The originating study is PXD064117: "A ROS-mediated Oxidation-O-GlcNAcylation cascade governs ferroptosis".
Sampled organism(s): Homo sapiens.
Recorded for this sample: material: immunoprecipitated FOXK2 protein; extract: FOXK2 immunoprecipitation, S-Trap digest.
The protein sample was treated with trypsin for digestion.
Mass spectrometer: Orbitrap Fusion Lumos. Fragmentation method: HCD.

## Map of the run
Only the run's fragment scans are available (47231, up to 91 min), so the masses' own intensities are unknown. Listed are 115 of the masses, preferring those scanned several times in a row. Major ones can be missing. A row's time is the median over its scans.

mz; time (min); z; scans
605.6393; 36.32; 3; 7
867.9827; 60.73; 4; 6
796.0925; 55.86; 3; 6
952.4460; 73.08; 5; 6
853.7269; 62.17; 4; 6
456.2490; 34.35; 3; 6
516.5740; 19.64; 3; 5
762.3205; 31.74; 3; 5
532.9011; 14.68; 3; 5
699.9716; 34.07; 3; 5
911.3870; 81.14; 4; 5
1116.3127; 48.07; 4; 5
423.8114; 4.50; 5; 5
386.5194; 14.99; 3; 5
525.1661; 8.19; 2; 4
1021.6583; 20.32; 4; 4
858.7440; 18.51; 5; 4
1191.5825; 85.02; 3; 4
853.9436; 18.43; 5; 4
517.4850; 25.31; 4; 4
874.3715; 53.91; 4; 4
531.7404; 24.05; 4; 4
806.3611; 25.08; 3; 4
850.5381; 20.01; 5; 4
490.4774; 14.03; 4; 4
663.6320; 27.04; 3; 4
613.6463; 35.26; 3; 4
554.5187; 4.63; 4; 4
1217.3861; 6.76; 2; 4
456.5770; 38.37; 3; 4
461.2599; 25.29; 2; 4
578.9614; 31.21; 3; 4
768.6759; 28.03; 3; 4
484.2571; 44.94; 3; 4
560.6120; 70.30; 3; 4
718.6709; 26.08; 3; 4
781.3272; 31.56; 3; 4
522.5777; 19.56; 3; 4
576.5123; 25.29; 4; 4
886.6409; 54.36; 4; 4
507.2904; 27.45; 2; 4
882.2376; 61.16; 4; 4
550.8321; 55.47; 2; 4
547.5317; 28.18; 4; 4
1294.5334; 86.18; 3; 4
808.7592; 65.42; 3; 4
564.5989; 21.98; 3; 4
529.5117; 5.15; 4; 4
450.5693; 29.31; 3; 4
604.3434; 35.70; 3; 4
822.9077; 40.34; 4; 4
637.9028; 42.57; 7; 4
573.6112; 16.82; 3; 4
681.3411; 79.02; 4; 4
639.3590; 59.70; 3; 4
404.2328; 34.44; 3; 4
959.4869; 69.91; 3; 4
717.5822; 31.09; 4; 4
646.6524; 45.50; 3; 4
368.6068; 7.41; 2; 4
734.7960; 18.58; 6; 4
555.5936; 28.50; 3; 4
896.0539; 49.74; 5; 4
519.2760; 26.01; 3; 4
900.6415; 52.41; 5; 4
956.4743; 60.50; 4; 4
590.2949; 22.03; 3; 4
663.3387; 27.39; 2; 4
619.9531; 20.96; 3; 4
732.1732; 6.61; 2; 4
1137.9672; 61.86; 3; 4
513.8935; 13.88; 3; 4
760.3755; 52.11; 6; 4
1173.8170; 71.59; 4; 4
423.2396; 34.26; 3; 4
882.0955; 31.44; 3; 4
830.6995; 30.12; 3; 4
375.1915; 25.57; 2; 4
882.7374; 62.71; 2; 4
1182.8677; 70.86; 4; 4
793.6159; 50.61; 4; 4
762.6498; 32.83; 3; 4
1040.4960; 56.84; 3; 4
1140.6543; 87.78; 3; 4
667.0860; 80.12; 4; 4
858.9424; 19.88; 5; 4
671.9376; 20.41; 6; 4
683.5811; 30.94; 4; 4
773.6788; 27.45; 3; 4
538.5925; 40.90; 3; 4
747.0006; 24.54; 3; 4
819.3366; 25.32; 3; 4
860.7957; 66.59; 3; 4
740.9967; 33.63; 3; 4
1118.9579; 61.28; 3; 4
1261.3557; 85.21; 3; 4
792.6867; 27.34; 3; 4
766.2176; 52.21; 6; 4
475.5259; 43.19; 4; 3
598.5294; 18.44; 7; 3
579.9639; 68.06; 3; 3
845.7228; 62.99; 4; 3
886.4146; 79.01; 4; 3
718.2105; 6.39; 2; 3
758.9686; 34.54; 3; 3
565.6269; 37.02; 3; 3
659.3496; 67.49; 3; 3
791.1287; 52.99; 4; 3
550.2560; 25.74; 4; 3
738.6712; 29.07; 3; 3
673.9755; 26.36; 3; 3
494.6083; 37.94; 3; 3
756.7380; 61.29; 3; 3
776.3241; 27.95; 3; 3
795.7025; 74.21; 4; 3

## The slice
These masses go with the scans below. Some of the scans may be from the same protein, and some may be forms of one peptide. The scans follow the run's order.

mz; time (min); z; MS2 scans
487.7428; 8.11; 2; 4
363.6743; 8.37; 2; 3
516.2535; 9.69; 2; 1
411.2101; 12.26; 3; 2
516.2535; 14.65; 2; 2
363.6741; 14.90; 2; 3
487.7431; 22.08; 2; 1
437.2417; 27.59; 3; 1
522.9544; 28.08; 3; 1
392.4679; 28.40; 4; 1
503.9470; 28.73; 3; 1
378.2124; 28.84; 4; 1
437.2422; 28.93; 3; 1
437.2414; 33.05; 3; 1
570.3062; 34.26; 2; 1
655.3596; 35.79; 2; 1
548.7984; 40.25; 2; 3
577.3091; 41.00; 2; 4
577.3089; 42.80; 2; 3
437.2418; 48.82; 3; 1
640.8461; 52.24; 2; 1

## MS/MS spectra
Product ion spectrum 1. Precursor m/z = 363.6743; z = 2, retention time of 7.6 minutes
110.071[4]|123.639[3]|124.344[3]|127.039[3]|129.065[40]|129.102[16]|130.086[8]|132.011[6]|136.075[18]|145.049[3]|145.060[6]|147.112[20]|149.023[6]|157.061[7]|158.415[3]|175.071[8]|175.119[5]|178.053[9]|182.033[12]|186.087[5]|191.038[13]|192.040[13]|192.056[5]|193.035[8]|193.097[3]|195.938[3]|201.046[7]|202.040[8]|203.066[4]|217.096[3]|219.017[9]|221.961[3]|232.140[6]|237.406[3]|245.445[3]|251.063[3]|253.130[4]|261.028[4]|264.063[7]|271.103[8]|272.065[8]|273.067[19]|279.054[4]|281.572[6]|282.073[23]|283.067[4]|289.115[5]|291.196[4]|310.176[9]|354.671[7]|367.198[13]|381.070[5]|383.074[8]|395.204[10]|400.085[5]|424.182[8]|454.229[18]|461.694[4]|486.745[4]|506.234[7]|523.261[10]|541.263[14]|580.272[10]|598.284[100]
Shortlist: {"GAGSSGYK": "99%"}
From: Forkhead box protein K2 (FOXK2, Q01167)
Fragment assignments: 129.065: b2, 129.102: y1-H2O, 130.086: y1-NH3, 136.075: imm(Y), 145.060: GS internal, 147.112: y1, 157.061: SS-H2O internal, 175.071: SS internal, 186.087: b3, 289.115: GSSG internal, 310.176: y2, 354.671: precursor-H2O++, 367.198: y3, 454.229: y4, 541.263: y5, 580.272: y6-H2O, 598.284: y6

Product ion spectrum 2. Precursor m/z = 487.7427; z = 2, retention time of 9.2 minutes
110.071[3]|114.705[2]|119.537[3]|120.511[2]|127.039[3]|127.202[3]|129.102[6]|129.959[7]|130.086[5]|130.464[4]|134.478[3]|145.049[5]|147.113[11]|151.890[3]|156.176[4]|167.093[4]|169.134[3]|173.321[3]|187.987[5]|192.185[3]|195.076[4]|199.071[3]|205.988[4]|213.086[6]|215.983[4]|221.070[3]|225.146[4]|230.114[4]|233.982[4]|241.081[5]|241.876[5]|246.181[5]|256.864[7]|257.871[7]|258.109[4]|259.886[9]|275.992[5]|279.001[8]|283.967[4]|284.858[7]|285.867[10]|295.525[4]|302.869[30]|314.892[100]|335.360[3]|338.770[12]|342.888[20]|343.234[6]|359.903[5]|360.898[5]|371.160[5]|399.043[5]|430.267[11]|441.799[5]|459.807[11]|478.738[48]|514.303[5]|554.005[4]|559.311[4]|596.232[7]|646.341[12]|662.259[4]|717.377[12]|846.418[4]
Shortlist: {"QEASESPVK": "99%"}
From: Forkhead box protein K2 (FOXK2, Q01167)
Fragment assignments: 129.102: y1-H2O, 130.086: y1-NH3, 147.113: y1, 230.114: a2, 241.081: b2-NH3, 246.181: y2, 258.109: b2, 343.234: y3, 430.267: y4, 478.738: precursor-H2O++, 559.311: y5, 646.341: y6, 717.377: y7, 846.418: y8

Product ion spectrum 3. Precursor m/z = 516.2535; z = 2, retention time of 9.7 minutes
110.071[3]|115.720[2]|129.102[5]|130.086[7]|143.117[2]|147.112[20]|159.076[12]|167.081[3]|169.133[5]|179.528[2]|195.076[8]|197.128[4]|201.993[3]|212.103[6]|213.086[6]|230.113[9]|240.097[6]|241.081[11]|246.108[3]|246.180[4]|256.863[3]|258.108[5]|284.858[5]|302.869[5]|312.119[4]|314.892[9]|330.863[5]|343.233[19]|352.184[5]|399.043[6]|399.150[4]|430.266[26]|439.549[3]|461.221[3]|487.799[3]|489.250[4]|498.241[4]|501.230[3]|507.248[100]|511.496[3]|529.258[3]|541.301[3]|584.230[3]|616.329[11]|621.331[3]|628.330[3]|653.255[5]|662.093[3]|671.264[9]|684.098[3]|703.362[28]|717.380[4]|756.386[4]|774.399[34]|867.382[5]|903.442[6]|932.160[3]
Against scan 2, the neutral mass is about 57.02 Da heavier. The peaks in common include scan 2's b2, y1, y2, y3 and y4. Moved by the same mass: scan 2's y5 to 616.329, y6 to 703.362, y7 to 774.399, y8 to 903.442.
Shortlist: {"QEASE[Carbamidomethyl]SPVK": "90%"}
From: Forkhead box protein K2 (FOXK2, Q01167)
Fragment assignments: 129.102: y1-H2O, 130.086: y1-NH3, 147.112: y1, 159.076: AS internal, 169.133: PV-CO internal, 197.128: PV internal, 230.113: a2, 240.097: b2-H2O, 241.081: b2-NH3, 246.180: y2, 258.108: b2, 312.119: b3-NH3, 343.233: y3, 352.184: y6++, 399.150: b4-NH3, 430.266: y4, 507.248: precursor-H2O++, 584.230: b5-H2O, 616.329: y5, 671.264: b6-H2O, 703.362: y6, 756.386: y7-H2O, 774.399: y7, 867.382: b8-H2O, 903.442: y8

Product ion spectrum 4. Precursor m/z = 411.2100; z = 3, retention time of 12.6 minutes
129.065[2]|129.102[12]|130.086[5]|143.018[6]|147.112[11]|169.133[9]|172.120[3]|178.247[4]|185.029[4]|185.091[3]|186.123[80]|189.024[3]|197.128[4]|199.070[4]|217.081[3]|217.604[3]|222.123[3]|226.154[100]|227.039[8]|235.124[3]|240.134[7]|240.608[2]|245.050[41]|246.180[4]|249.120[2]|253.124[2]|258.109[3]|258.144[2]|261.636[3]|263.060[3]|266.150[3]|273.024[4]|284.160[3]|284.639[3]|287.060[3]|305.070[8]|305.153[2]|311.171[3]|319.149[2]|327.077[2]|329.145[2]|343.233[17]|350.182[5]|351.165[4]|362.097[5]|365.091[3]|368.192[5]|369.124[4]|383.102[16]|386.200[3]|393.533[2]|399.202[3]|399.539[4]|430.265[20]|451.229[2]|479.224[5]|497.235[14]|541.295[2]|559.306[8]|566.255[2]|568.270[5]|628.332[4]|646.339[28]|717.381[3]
Compared with scan 3, the neutral mass is about 200.12 Da heavier. Recurring here: that scan's y1, y2, y3 and y4.
Shortlist: {"EKQEASESPVK": "99%"}
From: Forkhead box protein K2 (FOXK2, Q01167)
Fragment assignments: 129.102: y1-H2O, 130.086: y1-NH3, 147.112: y1, 172.120: y3++, 185.091: b3-NH3++, 240.134: b2-H2O, 246.180: y2, 249.120: b4-H2O++, 258.144: b2, 266.150: SPV-H2O internal, 284.160: SPV internal, 284.639: b5-H2O++, 329.145: QEA internal, 343.233: y3, 350.182: y7-H2O++, 368.192: b3-H2O, 386.200: b3, 430.265: y4, 479.224: y9-NH3++, 497.235: b4-H2O, 541.295: y5-H2O, 559.306: y5, 568.270: b5-H2O, 628.332: y6-H2O, 646.339: y6, 717.381: y7

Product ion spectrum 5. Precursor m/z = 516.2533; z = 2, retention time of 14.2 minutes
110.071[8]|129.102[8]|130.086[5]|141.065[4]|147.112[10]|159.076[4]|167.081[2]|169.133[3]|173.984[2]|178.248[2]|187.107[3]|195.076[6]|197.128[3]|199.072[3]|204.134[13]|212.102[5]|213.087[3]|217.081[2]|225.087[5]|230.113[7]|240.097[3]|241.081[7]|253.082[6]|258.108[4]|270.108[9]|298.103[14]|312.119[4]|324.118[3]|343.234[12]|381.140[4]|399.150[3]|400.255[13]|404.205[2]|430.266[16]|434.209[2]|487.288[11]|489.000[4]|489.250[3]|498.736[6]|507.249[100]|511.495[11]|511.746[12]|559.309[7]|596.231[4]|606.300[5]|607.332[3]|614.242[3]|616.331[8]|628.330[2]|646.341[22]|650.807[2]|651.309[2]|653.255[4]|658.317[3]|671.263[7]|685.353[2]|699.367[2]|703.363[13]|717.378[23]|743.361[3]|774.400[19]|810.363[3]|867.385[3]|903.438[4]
Same precursor as scan 3, but 5 min later. The peaks in common include that scan's b2, y1, y3, y4, y5, y6, y7 and y8.
Shortlist: {"QEASE[Carbamidomethyl]SPVK": "70%"}
From: Forkhead box protein K2 (FOXK2, Q01167), if the peptide is right
Fragment assignments: 129.102: y1-H2O, 130.086: y1-NH3, 141.065: AS-H2O internal, 147.112: y1, 159.076: AS internal, 169.133: PV-CO internal, 197.128: PV internal, 230.113: a2, 240.097: b2-H2O, 241.081: b2-NH3, 258.108: b2, 312.119: b3-NH3, 343.234: y3, 399.150: b4-NH3, 430.266: y4, 507.249: precursor-H2O++, 616.331: y5, 671.263: b6-H2O, 685.353: y6-H2O, 703.363: y6, 774.400: y7, 867.385: b8-H2O, 903.438: y8

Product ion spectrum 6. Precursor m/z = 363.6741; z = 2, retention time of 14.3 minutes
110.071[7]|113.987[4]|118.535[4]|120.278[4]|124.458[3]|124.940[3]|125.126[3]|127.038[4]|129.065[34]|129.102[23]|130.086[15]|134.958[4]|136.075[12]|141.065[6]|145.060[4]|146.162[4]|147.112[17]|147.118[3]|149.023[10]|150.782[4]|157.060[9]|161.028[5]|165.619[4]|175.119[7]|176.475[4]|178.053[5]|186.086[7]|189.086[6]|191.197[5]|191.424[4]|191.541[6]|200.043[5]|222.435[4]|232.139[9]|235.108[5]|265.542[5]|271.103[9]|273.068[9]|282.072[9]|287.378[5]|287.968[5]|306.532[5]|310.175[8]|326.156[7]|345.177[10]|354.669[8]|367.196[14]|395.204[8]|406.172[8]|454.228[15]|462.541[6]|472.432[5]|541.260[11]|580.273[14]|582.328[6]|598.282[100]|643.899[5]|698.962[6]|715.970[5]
Same precursor as scan 1, but 7 min later. The peaks in common include that scan's b2, b3, y1, y2, y3, y4, y5 and y6.
Shortlist: {"GAGSSGYK": "99%"}
From: Forkhead box protein K2 (FOXK2, Q01167)
Fragment assignments: 129.065: b2, 129.102: y1-H2O, 130.086: y1-NH3, 136.075: imm(Y), 145.060: GS internal, 147.112: y1, 186.086: b3, 310.175: y2, 326.156: y7-H2O++, 354.669: precursor-H2O++, 367.196: y3, 454.228: y4, 541.260: y5, 580.273: y6-H2O, 598.282: y6

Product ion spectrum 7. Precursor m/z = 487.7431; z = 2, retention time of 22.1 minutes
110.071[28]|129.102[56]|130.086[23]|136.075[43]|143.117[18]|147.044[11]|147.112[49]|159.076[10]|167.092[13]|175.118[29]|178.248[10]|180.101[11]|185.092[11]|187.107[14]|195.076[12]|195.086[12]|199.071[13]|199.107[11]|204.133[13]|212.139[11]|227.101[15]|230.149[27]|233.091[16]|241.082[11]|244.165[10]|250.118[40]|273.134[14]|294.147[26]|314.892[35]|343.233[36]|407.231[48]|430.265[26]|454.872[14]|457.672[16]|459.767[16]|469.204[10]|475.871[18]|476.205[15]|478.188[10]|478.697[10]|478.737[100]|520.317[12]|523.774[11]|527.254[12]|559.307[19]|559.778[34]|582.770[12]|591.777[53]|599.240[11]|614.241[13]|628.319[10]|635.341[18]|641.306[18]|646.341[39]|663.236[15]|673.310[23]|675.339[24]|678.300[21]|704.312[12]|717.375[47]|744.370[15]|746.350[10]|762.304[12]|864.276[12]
The same precursor as scan 2, but 13 min later. Recurring here: scan 2's y1, y3, y4, y5, y6 and y7.
Shortlist: {"QEASESPVK": "99%"}
From: Forkhead box protein K2 (FOXK2, Q01167)
Fragment assignments: 129.102: y1-H2O, 130.086: y1-NH3, 147.112: y1, 241.082: b2-NH3, 343.233: y3, 430.265: y4, 478.737: precursor-H2O++, 559.307: y5, 614.241: b6-H2O, 646.341: y6, 717.375: y7

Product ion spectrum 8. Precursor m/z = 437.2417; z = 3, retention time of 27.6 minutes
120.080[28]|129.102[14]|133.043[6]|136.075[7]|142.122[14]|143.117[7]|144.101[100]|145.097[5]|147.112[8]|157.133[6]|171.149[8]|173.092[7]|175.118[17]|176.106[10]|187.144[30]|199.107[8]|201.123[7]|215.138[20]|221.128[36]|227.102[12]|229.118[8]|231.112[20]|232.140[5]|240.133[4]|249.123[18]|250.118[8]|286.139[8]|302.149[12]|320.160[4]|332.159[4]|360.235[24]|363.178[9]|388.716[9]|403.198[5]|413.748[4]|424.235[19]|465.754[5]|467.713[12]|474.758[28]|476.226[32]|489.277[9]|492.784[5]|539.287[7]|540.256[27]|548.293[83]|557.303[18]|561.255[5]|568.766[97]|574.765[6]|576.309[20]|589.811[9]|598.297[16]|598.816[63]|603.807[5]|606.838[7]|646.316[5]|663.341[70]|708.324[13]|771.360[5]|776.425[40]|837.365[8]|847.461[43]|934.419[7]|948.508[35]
Shortlist: {"ITFTALSSEK[Carbamidomethyl]R": "70%", "ITFTALSSE[Carbamidomethyl]KR": "5%"}
Same sequence; the site is what is uncertain.
From: Forkhead box protein K2 (FOXK2, Q01167), if the peptide is right
Fragment assignments for the leading candidate: 120.080: imm(F), 145.097: TA-CO internal, 173.092: TA internal, 175.118: y1, 187.144: a2, 201.123: LS internal, 215.138: b2, 221.128: TF-CO internal, 231.112: TF-H2O internal, 249.123: TF internal, 302.149: FTA-H2O internal, 320.160: FTA internal, 360.235: y2, 388.716: y6++, 424.235: y7++, 465.754: y8-H2O++, 474.758: y8++, 489.277: y3, 539.287: y9-H2O++, 548.293: y9++, 576.309: y4, 589.811: y10-H2O++, 598.816: y10++, 646.316: y5-NH3, 663.341: y5, 776.425: y6, 847.461: y7, 948.508: y8

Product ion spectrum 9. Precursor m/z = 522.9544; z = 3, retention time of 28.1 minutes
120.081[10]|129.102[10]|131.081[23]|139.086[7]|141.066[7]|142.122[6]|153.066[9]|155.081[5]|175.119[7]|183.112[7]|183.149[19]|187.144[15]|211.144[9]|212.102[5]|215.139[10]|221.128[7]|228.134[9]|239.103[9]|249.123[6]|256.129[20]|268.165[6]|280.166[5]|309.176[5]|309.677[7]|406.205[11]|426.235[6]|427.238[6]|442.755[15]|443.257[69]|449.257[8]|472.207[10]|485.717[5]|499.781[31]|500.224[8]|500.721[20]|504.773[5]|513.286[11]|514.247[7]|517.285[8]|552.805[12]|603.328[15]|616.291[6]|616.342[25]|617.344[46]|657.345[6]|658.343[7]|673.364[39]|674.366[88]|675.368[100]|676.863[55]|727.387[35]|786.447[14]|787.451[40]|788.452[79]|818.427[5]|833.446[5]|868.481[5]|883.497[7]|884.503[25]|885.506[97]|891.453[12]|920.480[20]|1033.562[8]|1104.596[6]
Shortlist: {"ITFTALSSE[Carbamidomethyl]KREK": "30%", "ITFTALSSEKRE[Carbamidomethyl]K": "30%", "ITFTALSSEK[Carbamidomethyl]REK": "10%"}
Same sequence; the site is what is uncertain.
From: Forkhead box protein K2 (FOXK2, Q01167), if the peptide is right
Fragment assignments for the leading candidate: 120.081: imm(F), 129.102: y1-H2O, 187.144: a2, 215.139: b2, 517.285: y8++, 552.805: y9++, 603.328: y10++, 676.863: y11++, 727.387: y12++, 833.446: y6, 920.480: y7, 1033.562: y8, 1104.596: y9

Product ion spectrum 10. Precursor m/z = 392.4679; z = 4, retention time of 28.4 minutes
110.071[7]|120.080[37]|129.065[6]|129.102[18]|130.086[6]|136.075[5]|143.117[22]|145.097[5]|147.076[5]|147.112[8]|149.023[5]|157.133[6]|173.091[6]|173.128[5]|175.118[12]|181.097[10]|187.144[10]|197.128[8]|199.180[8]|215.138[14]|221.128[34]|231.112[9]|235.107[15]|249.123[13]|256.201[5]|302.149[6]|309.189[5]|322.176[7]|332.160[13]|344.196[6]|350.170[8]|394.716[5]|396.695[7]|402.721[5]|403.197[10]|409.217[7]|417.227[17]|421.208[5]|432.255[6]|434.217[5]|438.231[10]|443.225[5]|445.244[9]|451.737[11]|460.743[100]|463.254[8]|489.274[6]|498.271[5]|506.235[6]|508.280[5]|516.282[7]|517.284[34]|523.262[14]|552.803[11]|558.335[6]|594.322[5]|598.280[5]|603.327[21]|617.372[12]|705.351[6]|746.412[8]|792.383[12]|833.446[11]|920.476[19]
Shortlist: {"ITFTALSSEKRE[Carbamidomethyl]K": "45%", "ITFTALSSEK[Carbamidomethyl]REK": "25%"}
Same sequence; the site is what is uncertain.
From: Forkhead box protein K2 (FOXK2, Q01167), if the peptide is right
Fragment assignments for the leading candidate: 120.080: imm(F), 129.102: y1-H2O, 130.086: y1-NH3, 145.097: TA-CO internal, 147.112: y1, 173.091: TA internal, 187.144: a2, 197.128: b2-H2O, 215.138: b2, 221.128: TF-CO internal, 231.112: TF-H2O internal, 249.123: TF internal, 309.189: y4++, 332.160: TFT-H2O internal, 344.196: b3-H2O, 350.170: TFT internal, 417.227: y6++, 421.208: TFTA internal, 445.244: b4-H2O, 451.737: y7-H2O++, 460.743: y7++, 463.254: b4, 489.274: y3, 508.280: y8-H2O++, 516.282: b5-H2O, 517.284: y8++, 552.803: y9++, 594.322: y10-H2O++, 603.327: y10++, 617.372: y4, 746.412: y5, 833.446: y6, 920.476: y7

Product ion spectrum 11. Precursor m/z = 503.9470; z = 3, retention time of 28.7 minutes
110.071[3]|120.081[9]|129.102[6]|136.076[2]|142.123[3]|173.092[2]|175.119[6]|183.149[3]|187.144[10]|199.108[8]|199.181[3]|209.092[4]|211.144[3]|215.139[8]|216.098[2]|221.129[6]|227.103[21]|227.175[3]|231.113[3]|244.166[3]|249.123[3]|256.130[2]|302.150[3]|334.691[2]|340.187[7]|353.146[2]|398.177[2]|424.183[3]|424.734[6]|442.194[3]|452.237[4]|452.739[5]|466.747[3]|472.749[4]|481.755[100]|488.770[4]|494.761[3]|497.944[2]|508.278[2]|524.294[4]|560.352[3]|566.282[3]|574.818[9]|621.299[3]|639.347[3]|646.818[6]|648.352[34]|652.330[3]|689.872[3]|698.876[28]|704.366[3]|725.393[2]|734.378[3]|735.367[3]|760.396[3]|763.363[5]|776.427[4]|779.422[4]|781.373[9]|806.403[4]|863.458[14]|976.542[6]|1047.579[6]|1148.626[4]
Shortlist: {"ITFTALSSEKREK": "99%"}
From: Forkhead box protein K2 (FOXK2, Q01167)
Fragment assignments: 120.081: imm(F), 129.102: y1-H2O, 187.144: a2, 215.139: b2, 488.770: y8++, 497.944: precursor-H2O+++, 524.294: y9++, 560.352: y4, 574.818: y10++, 639.347: y11-H2O++, 648.352: y11++, 689.872: y12-H2O++, 698.876: y12++, 776.427: y6, 863.458: y7, 976.542: y8, 1047.579: y9, 1148.626: y10

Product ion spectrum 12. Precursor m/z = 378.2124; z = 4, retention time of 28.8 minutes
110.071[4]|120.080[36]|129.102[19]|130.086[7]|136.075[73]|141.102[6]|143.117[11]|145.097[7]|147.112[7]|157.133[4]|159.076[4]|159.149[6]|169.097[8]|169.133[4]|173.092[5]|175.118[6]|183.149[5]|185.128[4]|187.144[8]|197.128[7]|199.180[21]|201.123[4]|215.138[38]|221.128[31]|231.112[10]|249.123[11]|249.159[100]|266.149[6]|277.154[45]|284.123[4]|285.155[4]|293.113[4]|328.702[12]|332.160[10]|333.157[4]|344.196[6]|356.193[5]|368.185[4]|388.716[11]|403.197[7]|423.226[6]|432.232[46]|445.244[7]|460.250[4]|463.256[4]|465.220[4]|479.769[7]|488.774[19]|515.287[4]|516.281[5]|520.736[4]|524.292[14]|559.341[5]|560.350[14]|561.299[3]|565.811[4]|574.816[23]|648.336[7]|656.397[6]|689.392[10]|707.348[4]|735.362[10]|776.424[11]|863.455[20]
The same neutral mass as scan 11, in a different charge state and at about the same time. The peaks in common include scan 11's b2, y4, y6, y7, y8++, y9++ and y10++.
Shortlist: {"ITFTALSSEKREK": "99%"}
From: Forkhead box protein K2 (FOXK2, Q01167)
Fragment assignments: 120.080: imm(F), 129.102: y1-H2O, 130.086: y1-NH3, 147.112: y1, 187.144: a2, 197.128: b2-H2O, 215.138: b2, 344.196: b3-H2O, 388.716: y6++, 423.226: y7-H2O++, 432.232: y7++, 445.244: b4-H2O, 463.256: b4, 479.769: y8-H2O++, 488.774: y8++, 515.287: y9-H2O++, 516.281: b5-H2O, 524.292: y9++, 560.350: y4, 565.811: y10-H2O++, 574.816: y10++, 689.392: y5, 776.424: y6, 863.455: y7

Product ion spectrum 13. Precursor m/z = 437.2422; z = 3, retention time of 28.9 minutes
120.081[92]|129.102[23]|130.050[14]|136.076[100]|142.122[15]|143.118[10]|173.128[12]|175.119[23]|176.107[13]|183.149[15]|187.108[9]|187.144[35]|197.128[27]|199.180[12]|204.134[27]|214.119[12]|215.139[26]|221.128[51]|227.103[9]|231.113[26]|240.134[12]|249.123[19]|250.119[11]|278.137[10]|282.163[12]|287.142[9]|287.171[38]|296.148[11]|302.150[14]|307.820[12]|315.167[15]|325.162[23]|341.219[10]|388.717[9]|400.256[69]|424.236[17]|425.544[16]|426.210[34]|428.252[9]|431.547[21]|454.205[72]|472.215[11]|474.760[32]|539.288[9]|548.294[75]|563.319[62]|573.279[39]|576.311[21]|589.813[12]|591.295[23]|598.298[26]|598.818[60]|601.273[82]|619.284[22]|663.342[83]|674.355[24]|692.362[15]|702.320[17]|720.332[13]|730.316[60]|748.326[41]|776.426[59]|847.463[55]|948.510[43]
Relative to scan 11, this peptide measures about 200.11 Da lighter. The peaks in common include that scan's b2. Shifted by that mass, divided by the ion's charge: scan 11's y6 to 576.311 (y4 here), y7 to 663.342 (y5 here), y8 to 776.426 (y6 here), y8++ to 388.717 (y6++ here), y9 to 847.463 (y7 here).
Shortlist: {"ITFTALSSE[Carbamidomethyl]KR": "55%", "ITFTALSSEK[Carbamidomethyl]R": "15%"}
Same sequence; the site is what is uncertain.
From: Forkhead box protein K2 (FOXK2, Q01167), if the peptide is right
Fragment assignments for the leading candidate: 120.081: imm(F), 175.119: y1, 187.144: a2, 197.128: b2-H2O, 215.139: b2, 388.717: y6++, 424.236: y7++, 474.760: y8++, 539.288: y9-H2O++, 548.294: y9++, 576.311: y4, 589.813: y10-H2O++, 598.818: y10++, 663.342: y5, 776.426: y6, 847.463: y7, 948.510: y8

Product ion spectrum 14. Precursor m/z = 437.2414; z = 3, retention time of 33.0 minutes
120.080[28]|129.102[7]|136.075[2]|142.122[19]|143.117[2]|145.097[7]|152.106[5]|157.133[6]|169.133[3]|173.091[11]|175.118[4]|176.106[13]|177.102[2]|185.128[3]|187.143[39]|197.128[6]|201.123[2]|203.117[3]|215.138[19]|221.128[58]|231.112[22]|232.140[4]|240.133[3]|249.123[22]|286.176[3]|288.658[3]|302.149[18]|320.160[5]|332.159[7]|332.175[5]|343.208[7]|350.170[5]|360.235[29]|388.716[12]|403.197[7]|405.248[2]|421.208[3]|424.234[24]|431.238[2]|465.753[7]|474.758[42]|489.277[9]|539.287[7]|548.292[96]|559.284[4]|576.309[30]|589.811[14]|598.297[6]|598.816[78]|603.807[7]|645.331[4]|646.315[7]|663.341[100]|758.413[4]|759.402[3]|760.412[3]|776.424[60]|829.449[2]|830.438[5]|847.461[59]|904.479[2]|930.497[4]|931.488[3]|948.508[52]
Against scan 11, this peptide measures about 200.12 Da lighter. Shared peaks include scan 11's b2. Shifted by that mass, divided by the ion's charge: scan 11's y4 to 360.235 (y2 here), y6 to 576.309 (y4 here), y7 to 663.341 (y5 here), y8 to 776.424 (y6 here), y8++ to 388.716 (y6++ here).
Shortlist: {"ITFTALSSEK[Carbamidomethyl]R": "70%"}
From: Forkhead box protein K2 (FOXK2, Q01167), if the peptide is right
Fragment assignments: 120.080: imm(F), 145.097: TA-CO internal, 157.133: AL-CO internal, 173.091: TA internal, 175.118: y1, 185.128: AL internal, 187.143: a2, 197.128: b2-H2O, 201.123: LS internal, 215.138: b2, 221.128: TF-CO internal, 231.112: TF-H2O internal, 249.123: TF internal, 286.176: TAL internal, 288.658: y4++, 302.149: FTA-H2O internal, 320.160: FTA internal, 332.159: TFT-H2O internal, 332.175: y5++, 343.208: y2-NH3, 350.170: TFT internal, 360.235: y2, 388.716: y6++, 421.208: TFTA internal, 424.234: y7++, 431.238: precursor-H2O+++, 465.753: y8-H2O++, 474.758: y8++, 489.277: y3, 539.287: y9-H2O++, 548.292: y9++, 559.284: y4-NH3, 576.309: y4, 589.811: y10-H2O++, 598.816: y10++, 645.331: y5-H2O, 646.315: y5-NH3, 663.341: y5, 758.413: y6-H2O, 759.402: y6-NH3, 776.424: y6, 829.449: y7-H2O, 830.438: y7-NH3, 847.461: y7, 930.497: y8-H2O, 931.488: y8-NH3, 948.508: y8

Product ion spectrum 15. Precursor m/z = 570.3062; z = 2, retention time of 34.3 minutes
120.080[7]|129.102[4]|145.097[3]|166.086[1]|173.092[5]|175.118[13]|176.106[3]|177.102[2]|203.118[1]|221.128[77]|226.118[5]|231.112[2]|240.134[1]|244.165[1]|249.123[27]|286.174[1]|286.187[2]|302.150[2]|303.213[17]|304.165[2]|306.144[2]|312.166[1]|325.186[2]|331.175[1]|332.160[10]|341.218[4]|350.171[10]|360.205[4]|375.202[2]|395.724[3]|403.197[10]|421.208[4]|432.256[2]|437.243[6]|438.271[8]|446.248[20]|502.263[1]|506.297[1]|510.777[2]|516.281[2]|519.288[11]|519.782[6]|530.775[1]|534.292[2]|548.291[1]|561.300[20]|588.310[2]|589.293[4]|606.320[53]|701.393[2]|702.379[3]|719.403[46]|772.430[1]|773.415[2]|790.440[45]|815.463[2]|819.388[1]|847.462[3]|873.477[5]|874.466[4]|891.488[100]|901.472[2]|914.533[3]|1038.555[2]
Shortlist: {"TFTALSSEKR": "99%"}
From: Forkhead box protein K2 (FOXK2, Q01167)
Fragment assignments: 120.080: imm(F), 145.097: TA-CO internal, 173.092: TA internal, 175.118: y1, 221.128: a2, 231.112: b2-H2O, 249.123: b2, 286.174: TAL internal, 286.187: y2-NH3, 303.213: y2, 332.160: b3-H2O, 350.171: b3, 360.205: y6++, 395.724: y7++, 403.197: b4-H2O, 421.208: b4, 432.256: y3, 437.243: y8-H2O++, 446.248: y8++, 502.263: y4-NH3, 506.297: a5, 510.777: y9-H2O++, 516.281: b5-H2O, 519.288: y4, 519.782: y9++, 534.292: b5, 561.300: precursor-H2O++, 588.310: y5-H2O, 589.293: y5-NH3, 606.320: y5, 701.393: y6-H2O, 702.379: y6-NH3, 719.403: y6, 772.430: y7-H2O, 773.415: y7-NH3, 790.440: y7, 819.388: b8-H2O, 873.477: y8-H2O, 874.466: y8-NH3, 891.488: y8, 1038.555: y9

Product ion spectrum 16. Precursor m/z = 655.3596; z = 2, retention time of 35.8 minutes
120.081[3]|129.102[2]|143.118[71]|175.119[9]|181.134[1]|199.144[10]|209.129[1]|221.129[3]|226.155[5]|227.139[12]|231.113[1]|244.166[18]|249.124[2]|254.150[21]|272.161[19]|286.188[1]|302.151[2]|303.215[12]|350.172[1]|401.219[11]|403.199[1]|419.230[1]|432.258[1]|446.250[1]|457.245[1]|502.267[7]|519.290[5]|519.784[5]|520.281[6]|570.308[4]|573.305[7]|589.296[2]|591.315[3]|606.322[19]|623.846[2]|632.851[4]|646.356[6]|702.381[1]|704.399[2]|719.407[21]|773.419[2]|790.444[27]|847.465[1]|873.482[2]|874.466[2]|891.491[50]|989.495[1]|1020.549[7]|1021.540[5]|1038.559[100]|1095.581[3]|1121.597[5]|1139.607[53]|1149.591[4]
Relative to scan 15, the neutral mass is about 170.11 Da heavier. Recurring here: that scan's y4, y5, y6, y7, y8, y8++, y9 and y9++. Shifted by that mass: scan 15's b2 to 419.230 (b3 here), b3 to 520.281 (b4 here), b4 to 591.315 (b5 here), b5 to 704.399 (b6 here).
Shortlist: {"[Carbamidomethyl]-ITFTALSSEKR": "80%"}
From: Forkhead box protein K2 (FOXK2, Q01167), if the peptide is right
Fragment assignments: 120.081: imm(F), 143.118: a1, 175.119: y1, 221.129: TF-CO internal, 231.113: TF-H2O internal, 244.166: a2, 249.124: TF internal, 254.150: b2-H2O, 272.161: b2, 286.188: y2-NH3, 303.215: y2, 350.172: TFT internal, 401.219: b3-H2O, 419.230: b3, 432.258: y3, 446.250: y8++, 502.267: b4-H2O, 519.290: y4, 519.784: y9++, 520.281: b4, 570.308: y10++, 573.305: b5-H2O, 589.296: y5-NH3, 591.315: b5, 606.322: y5, 646.356: precursor-H2O++, 702.381: y6-NH3, 704.399: b6, 719.407: y6, 773.419: b7-H2O, 790.444: y7, 873.482: y8-H2O, 874.466: y8-NH3, 891.491: y8, 989.495: b9-H2O, 1020.549: y9-H2O, 1021.540: y9-NH3, 1038.559: y9, 1121.597: y10-H2O, 1139.607: y10

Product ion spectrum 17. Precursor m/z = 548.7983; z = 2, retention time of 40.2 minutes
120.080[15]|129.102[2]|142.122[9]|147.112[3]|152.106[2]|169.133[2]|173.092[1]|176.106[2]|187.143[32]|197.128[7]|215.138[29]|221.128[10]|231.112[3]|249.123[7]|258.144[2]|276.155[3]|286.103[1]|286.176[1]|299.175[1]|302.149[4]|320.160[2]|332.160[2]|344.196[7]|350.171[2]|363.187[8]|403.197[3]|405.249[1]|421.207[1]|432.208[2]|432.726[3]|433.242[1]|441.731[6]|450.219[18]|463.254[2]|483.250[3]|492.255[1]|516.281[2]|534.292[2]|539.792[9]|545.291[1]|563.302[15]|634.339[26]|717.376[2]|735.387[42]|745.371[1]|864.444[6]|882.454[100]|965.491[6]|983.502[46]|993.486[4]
Against scan 11, the neutral mass is about 413.24 Da lighter. The peaks in common include scan 11's b2. Moved by the same mass: that scan's y4 to 147.112 (y1 here), y6 to 363.187 (y3 here), y7 to 450.219 (y4 here), y8 to 563.302 (y5 here), y9 to 634.339 (y6 here).
Shortlist: {"ITFTALSSEK": "99%"}
From: Forkhead box protein K2 (FOXK2, Q01167)
Fragment assignments: 120.080: imm(F), 129.102: y1-H2O, 147.112: y1, 173.092: TA internal, 187.143: a2, 197.128: b2-H2O, 215.138: b2, 221.128: TF-CO internal, 231.112: TF-H2O internal, 249.123: TF internal, 258.144: y2-H2O, 276.155: y2, 286.176: TAL internal, 302.149: FTA-H2O internal, 320.160: FTA internal, 332.160: TFT-H2O internal, 344.196: b3-H2O, 350.171: TFT internal, 363.187: y3, 421.207: TFTA internal, 432.208: y4-H2O, 432.726: y8-H2O++, 433.242: FTAL internal, 441.731: y8++, 450.219: y4, 463.254: b4, 483.250: y9-H2O++, 492.255: y9++, 516.281: b5-H2O, 534.292: b5, 539.792: precursor-H2O++, 545.291: y5-H2O, 563.302: y5, 634.339: y6, 717.376: y7-H2O, 735.387: y7, 864.444: y8-H2O, 882.454: y8, 965.491: y9-H2O, 983.502: y9

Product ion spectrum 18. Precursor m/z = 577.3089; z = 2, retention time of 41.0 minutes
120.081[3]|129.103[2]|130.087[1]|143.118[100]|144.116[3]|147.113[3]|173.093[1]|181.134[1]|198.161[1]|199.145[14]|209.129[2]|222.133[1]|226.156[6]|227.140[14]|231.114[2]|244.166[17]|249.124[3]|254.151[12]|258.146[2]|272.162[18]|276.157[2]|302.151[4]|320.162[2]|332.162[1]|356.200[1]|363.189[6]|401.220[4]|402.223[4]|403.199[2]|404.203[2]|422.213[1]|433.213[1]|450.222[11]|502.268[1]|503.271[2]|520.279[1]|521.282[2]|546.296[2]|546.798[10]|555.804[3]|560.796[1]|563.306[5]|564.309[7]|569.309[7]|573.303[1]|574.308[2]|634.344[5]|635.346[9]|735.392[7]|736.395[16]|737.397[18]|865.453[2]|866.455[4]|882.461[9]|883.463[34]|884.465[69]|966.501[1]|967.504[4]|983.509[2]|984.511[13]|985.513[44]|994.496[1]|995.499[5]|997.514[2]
Relative to scan 17, the neutral mass is about 57.02 Da heavier. Recurring here: that scan's y2, y3, y4, y5, y6, y7, y8 and y9. Shifted by that mass: that scan's b2 to 272.162, b4 to 520.279.
Shortlist: {"[Carbamidomethyl]-ITFTALSSEK": "90%"}
From: Forkhead box protein K2 (FOXK2, Q01167)
Fragment assignments: 120.081: imm(F), 129.103: y1-H2O, 130.087: y1-NH3, 143.118: a1, 147.113: y1, 244.166: a2, 254.151: b2-H2O, 258.146: y2-H2O, 272.162: b2, 276.157: y2, 302.151: FTA-H2O internal, 320.162: FTA internal, 363.189: y3, 401.220: b3-H2O, 450.222: y4, 502.268: b4-H2O, 520.279: b4, 563.306: y5, 573.303: b5-H2O, 634.344: y6, 735.392: y7, 882.461: y8, 983.509: y9

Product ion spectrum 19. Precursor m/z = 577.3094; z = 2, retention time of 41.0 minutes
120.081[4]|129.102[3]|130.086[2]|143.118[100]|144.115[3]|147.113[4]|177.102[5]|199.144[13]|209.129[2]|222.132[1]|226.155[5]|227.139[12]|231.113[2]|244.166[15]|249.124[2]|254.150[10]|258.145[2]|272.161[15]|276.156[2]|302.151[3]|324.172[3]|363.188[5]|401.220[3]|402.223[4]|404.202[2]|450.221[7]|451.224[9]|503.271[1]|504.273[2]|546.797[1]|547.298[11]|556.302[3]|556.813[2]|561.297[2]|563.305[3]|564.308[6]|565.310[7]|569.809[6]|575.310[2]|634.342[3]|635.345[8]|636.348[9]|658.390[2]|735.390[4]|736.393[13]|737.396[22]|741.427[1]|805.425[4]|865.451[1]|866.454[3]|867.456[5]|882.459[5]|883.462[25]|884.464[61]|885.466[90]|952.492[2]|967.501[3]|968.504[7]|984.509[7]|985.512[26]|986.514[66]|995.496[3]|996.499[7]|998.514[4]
Same precursor as scan 18 and at about the same time. Recurring here: scan 18's y1, y2, y3, y4, y5, y6, y7 and y8.
Shortlist: {"[Carbamidomethyl]-ITFTALSSEK": "75%"}
From: Forkhead box protein K2 (FOXK2, Q01167), if the peptide is right
Fragment assignments: 120.081: imm(F), 129.102: y1-H2O, 130.086: y1-NH3, 143.118: a1, 147.113: y1, 244.166: a2, 254.150: b2-H2O, 258.145: y2-H2O, 272.161: b2, 276.156: y2, 363.188: y3, 401.220: b3-H2O, 450.221: y4, 563.305: y5, 634.342: y6, 735.390: y7, 882.459: y8

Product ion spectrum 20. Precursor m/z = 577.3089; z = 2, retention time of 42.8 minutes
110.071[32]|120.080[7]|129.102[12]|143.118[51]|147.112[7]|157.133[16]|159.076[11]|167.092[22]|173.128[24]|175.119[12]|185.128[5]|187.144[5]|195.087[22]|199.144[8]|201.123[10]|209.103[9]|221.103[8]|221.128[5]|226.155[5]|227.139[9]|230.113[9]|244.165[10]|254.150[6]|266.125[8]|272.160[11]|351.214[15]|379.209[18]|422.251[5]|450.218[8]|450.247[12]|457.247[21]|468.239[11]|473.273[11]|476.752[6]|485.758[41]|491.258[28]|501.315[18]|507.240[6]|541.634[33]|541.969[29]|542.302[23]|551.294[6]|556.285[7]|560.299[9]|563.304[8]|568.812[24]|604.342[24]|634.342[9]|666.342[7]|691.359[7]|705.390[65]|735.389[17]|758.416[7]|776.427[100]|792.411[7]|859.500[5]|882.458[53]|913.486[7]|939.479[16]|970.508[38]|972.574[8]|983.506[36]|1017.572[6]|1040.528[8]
Shortlist: none found

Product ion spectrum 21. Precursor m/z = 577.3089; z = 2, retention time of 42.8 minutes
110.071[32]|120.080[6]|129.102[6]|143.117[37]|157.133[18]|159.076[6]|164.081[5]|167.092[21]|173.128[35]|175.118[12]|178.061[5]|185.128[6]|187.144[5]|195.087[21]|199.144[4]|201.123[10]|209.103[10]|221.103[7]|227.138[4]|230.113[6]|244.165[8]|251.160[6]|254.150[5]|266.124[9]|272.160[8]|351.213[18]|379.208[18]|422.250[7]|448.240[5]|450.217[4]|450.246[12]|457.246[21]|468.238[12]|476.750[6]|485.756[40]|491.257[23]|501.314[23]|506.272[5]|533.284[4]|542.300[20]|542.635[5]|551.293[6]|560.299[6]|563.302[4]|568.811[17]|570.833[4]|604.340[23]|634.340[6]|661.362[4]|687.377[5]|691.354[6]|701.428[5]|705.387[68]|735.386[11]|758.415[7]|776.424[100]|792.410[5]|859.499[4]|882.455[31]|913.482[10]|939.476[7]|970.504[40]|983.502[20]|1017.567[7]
Shortlist: not identified

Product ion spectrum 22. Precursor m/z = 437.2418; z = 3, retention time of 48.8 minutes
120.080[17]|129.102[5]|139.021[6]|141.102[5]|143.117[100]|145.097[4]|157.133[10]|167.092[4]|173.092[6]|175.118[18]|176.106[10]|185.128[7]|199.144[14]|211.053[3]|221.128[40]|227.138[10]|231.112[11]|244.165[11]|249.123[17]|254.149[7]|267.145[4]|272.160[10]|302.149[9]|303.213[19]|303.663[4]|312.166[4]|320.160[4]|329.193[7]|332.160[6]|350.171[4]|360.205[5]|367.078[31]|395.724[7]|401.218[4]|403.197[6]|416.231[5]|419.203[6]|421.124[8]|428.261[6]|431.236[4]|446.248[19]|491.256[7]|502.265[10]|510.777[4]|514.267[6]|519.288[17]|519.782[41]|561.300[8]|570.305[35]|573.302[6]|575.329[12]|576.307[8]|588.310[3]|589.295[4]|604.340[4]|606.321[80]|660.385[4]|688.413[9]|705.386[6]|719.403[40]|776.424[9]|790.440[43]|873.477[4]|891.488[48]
Against scan 18, the neutral mass is about 156.10 Da heavier. The peaks in common include scan 18's b2. Shifted by that mass: that scan's y1 to 303.213 (y2 here), y3 to 519.288 (y4 here), y4 to 606.321 (y5 here), y5 to 719.403 (y6 here), y6 to 790.440 (y7 here).
Shortlist: {"[Carbamidomethyl]-ITFTALSSEKR": "85%"}
From: Forkhead box protein K2 (FOXK2, Q01167)
Fragment assignments: 120.080: imm(F), 143.117: a1, 145.097: TA-CO internal, 157.133: AL-CO internal, 173.092: TA internal, 175.118: y1, 185.128: AL internal, 221.128: TF-CO internal, 231.112: TF-H2O internal, 244.165: a2, 249.123: TF internal, 254.149: b2-H2O, 272.160: b2, 302.149: FTA-H2O internal, 303.213: y2, 303.663: y5++, 320.160: FTA internal, 332.160: TFT-H2O internal, 350.171: TFT internal, 360.205: y6++, 395.724: y7++, 401.218: b3-H2O, 431.236: precursor-H2O+++, 446.248: y8++, 502.265: b4-H2O, 510.777: y9-H2O++, 519.288: y4, 519.782: y9++, 561.300: y10-H2O++, 570.305: y10++, 573.302: b5-H2O, 588.310: y5-H2O, 589.295: y5-NH3, 606.321: y5, 719.403: y6, 790.440: y7, 873.477: y8-H2O, 891.488: y8

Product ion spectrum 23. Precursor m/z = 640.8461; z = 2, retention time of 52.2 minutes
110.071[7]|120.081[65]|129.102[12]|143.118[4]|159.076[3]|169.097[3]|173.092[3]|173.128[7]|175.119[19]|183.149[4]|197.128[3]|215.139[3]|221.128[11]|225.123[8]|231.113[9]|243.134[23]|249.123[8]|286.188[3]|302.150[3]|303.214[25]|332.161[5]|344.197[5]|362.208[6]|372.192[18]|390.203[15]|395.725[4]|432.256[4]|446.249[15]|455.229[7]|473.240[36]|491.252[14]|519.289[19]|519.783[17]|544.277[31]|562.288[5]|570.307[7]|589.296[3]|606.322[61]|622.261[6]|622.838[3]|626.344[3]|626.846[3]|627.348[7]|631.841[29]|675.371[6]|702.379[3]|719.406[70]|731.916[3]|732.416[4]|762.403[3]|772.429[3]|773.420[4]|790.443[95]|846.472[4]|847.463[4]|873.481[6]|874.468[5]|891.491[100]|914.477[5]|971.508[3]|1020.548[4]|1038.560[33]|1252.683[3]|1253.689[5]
Relative to scan 22, the neutral mass is about 29.03 Da lighter. Shared peaks include scan 22's y5, y6, y7, y7++, y8, y8++, y9++ and y10++. Moved by the same mass: that scan's b2 to 243.134.
Shortlist: {"[Formyl]-ITFTALSSEKR": "90%"}
From: Forkhead box protein K2 (FOXK2, Q01167)
Fragment assignments: 120.081: imm(F), 173.092: TA internal, 175.119: y1, 215.139: a2, 221.128: TF-CO internal, 225.123: b2-H2O, 231.113: TF-H2O internal, 243.134: b2, 249.123: TF internal, 286.188: y2-NH3, 303.214: y2, 362.208: a3, 372.192: b3-H2O, 390.203: b3, 395.725: y7++, 432.256: y3, 446.249: y8++, 473.240: b4-H2O, 491.252: b4, 519.289: y4, 519.783: y9++, 544.277: b5-H2O, 562.288: b5, 570.307: y10++, 589.296: y5-NH3, 606.322: y5, 631.841: precursor-H2O++, 675.371: b6, 702.379: y6-NH3, 719.406: y6, 762.403: b7, 772.429: y7-H2O, 773.420: y7-NH3, 790.443: y7, 873.481: y8-H2O, 874.468: y8-NH3, 891.491: y8, 1020.548: y9-H2O, 1038.560: y9

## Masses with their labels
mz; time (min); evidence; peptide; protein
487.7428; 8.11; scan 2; QEASESPVK; FOXK2
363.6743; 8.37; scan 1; GAGSSGYK; FOXK2
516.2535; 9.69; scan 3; QEASE[Carbamidomethyl]SPVK; FOXK2
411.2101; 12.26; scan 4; EKQEASESPVK; FOXK2
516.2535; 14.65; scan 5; QEASE[Carbamidomethyl]SPVK (uncertain); FOXK2, if the peptide is right
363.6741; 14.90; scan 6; GAGSSGYK; FOXK2
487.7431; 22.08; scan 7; QEASESPVK; FOXK2
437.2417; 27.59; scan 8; ITFTALSSEK[Carbamidomethyl]R (uncertain); FOXK2, if the peptide is right
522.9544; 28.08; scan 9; ITFTALSSE[Carbamidomethyl]KREK (only a guess); FOXK2, if the peptide is right
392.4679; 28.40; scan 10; ITFTALSSEKRE[Carbamidomethyl]K (only a guess); FOXK2, if the peptide is right
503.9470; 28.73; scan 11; ITFTALSSEKREK; FOXK2
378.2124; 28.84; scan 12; ITFTALSSEKREK; FOXK2
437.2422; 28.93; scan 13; ITFTALSSE[Carbamidomethyl]KR (uncertain); FOXK2, if the peptide is right
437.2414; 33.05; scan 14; ITFTALSSEK[Carbamidomethyl]R (uncertain); FOXK2, if the peptide is right
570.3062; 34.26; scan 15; TFTALSSEKR; FOXK2
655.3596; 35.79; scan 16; [Carbamidomethyl]-ITFTALSSEKR (uncertain); FOXK2, if the peptide is right
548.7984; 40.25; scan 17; ITFTALSSEK; FOXK2
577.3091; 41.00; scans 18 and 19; [Carbamidomethyl]-ITFTALSSEK; FOXK2
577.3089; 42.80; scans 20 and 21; not assigned; -
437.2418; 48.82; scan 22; [Carbamidomethyl]-ITFTALSSEKR; FOXK2
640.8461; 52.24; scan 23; [Formyl]-ITFTALSSEKR; FOXK2

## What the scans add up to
- Scans 1, 2, 3, 4, 6, 7, 11, 12, 15, 17, 18, 22 and 23: 7 peptides of Forkhead box protein K2 (FOXK2, Q01167). These scans cover residues 152-173 and 216-223 of its 660 residues. Scans 5, 8, 9, 10, 13, 14, 16 and 19 may belong here too.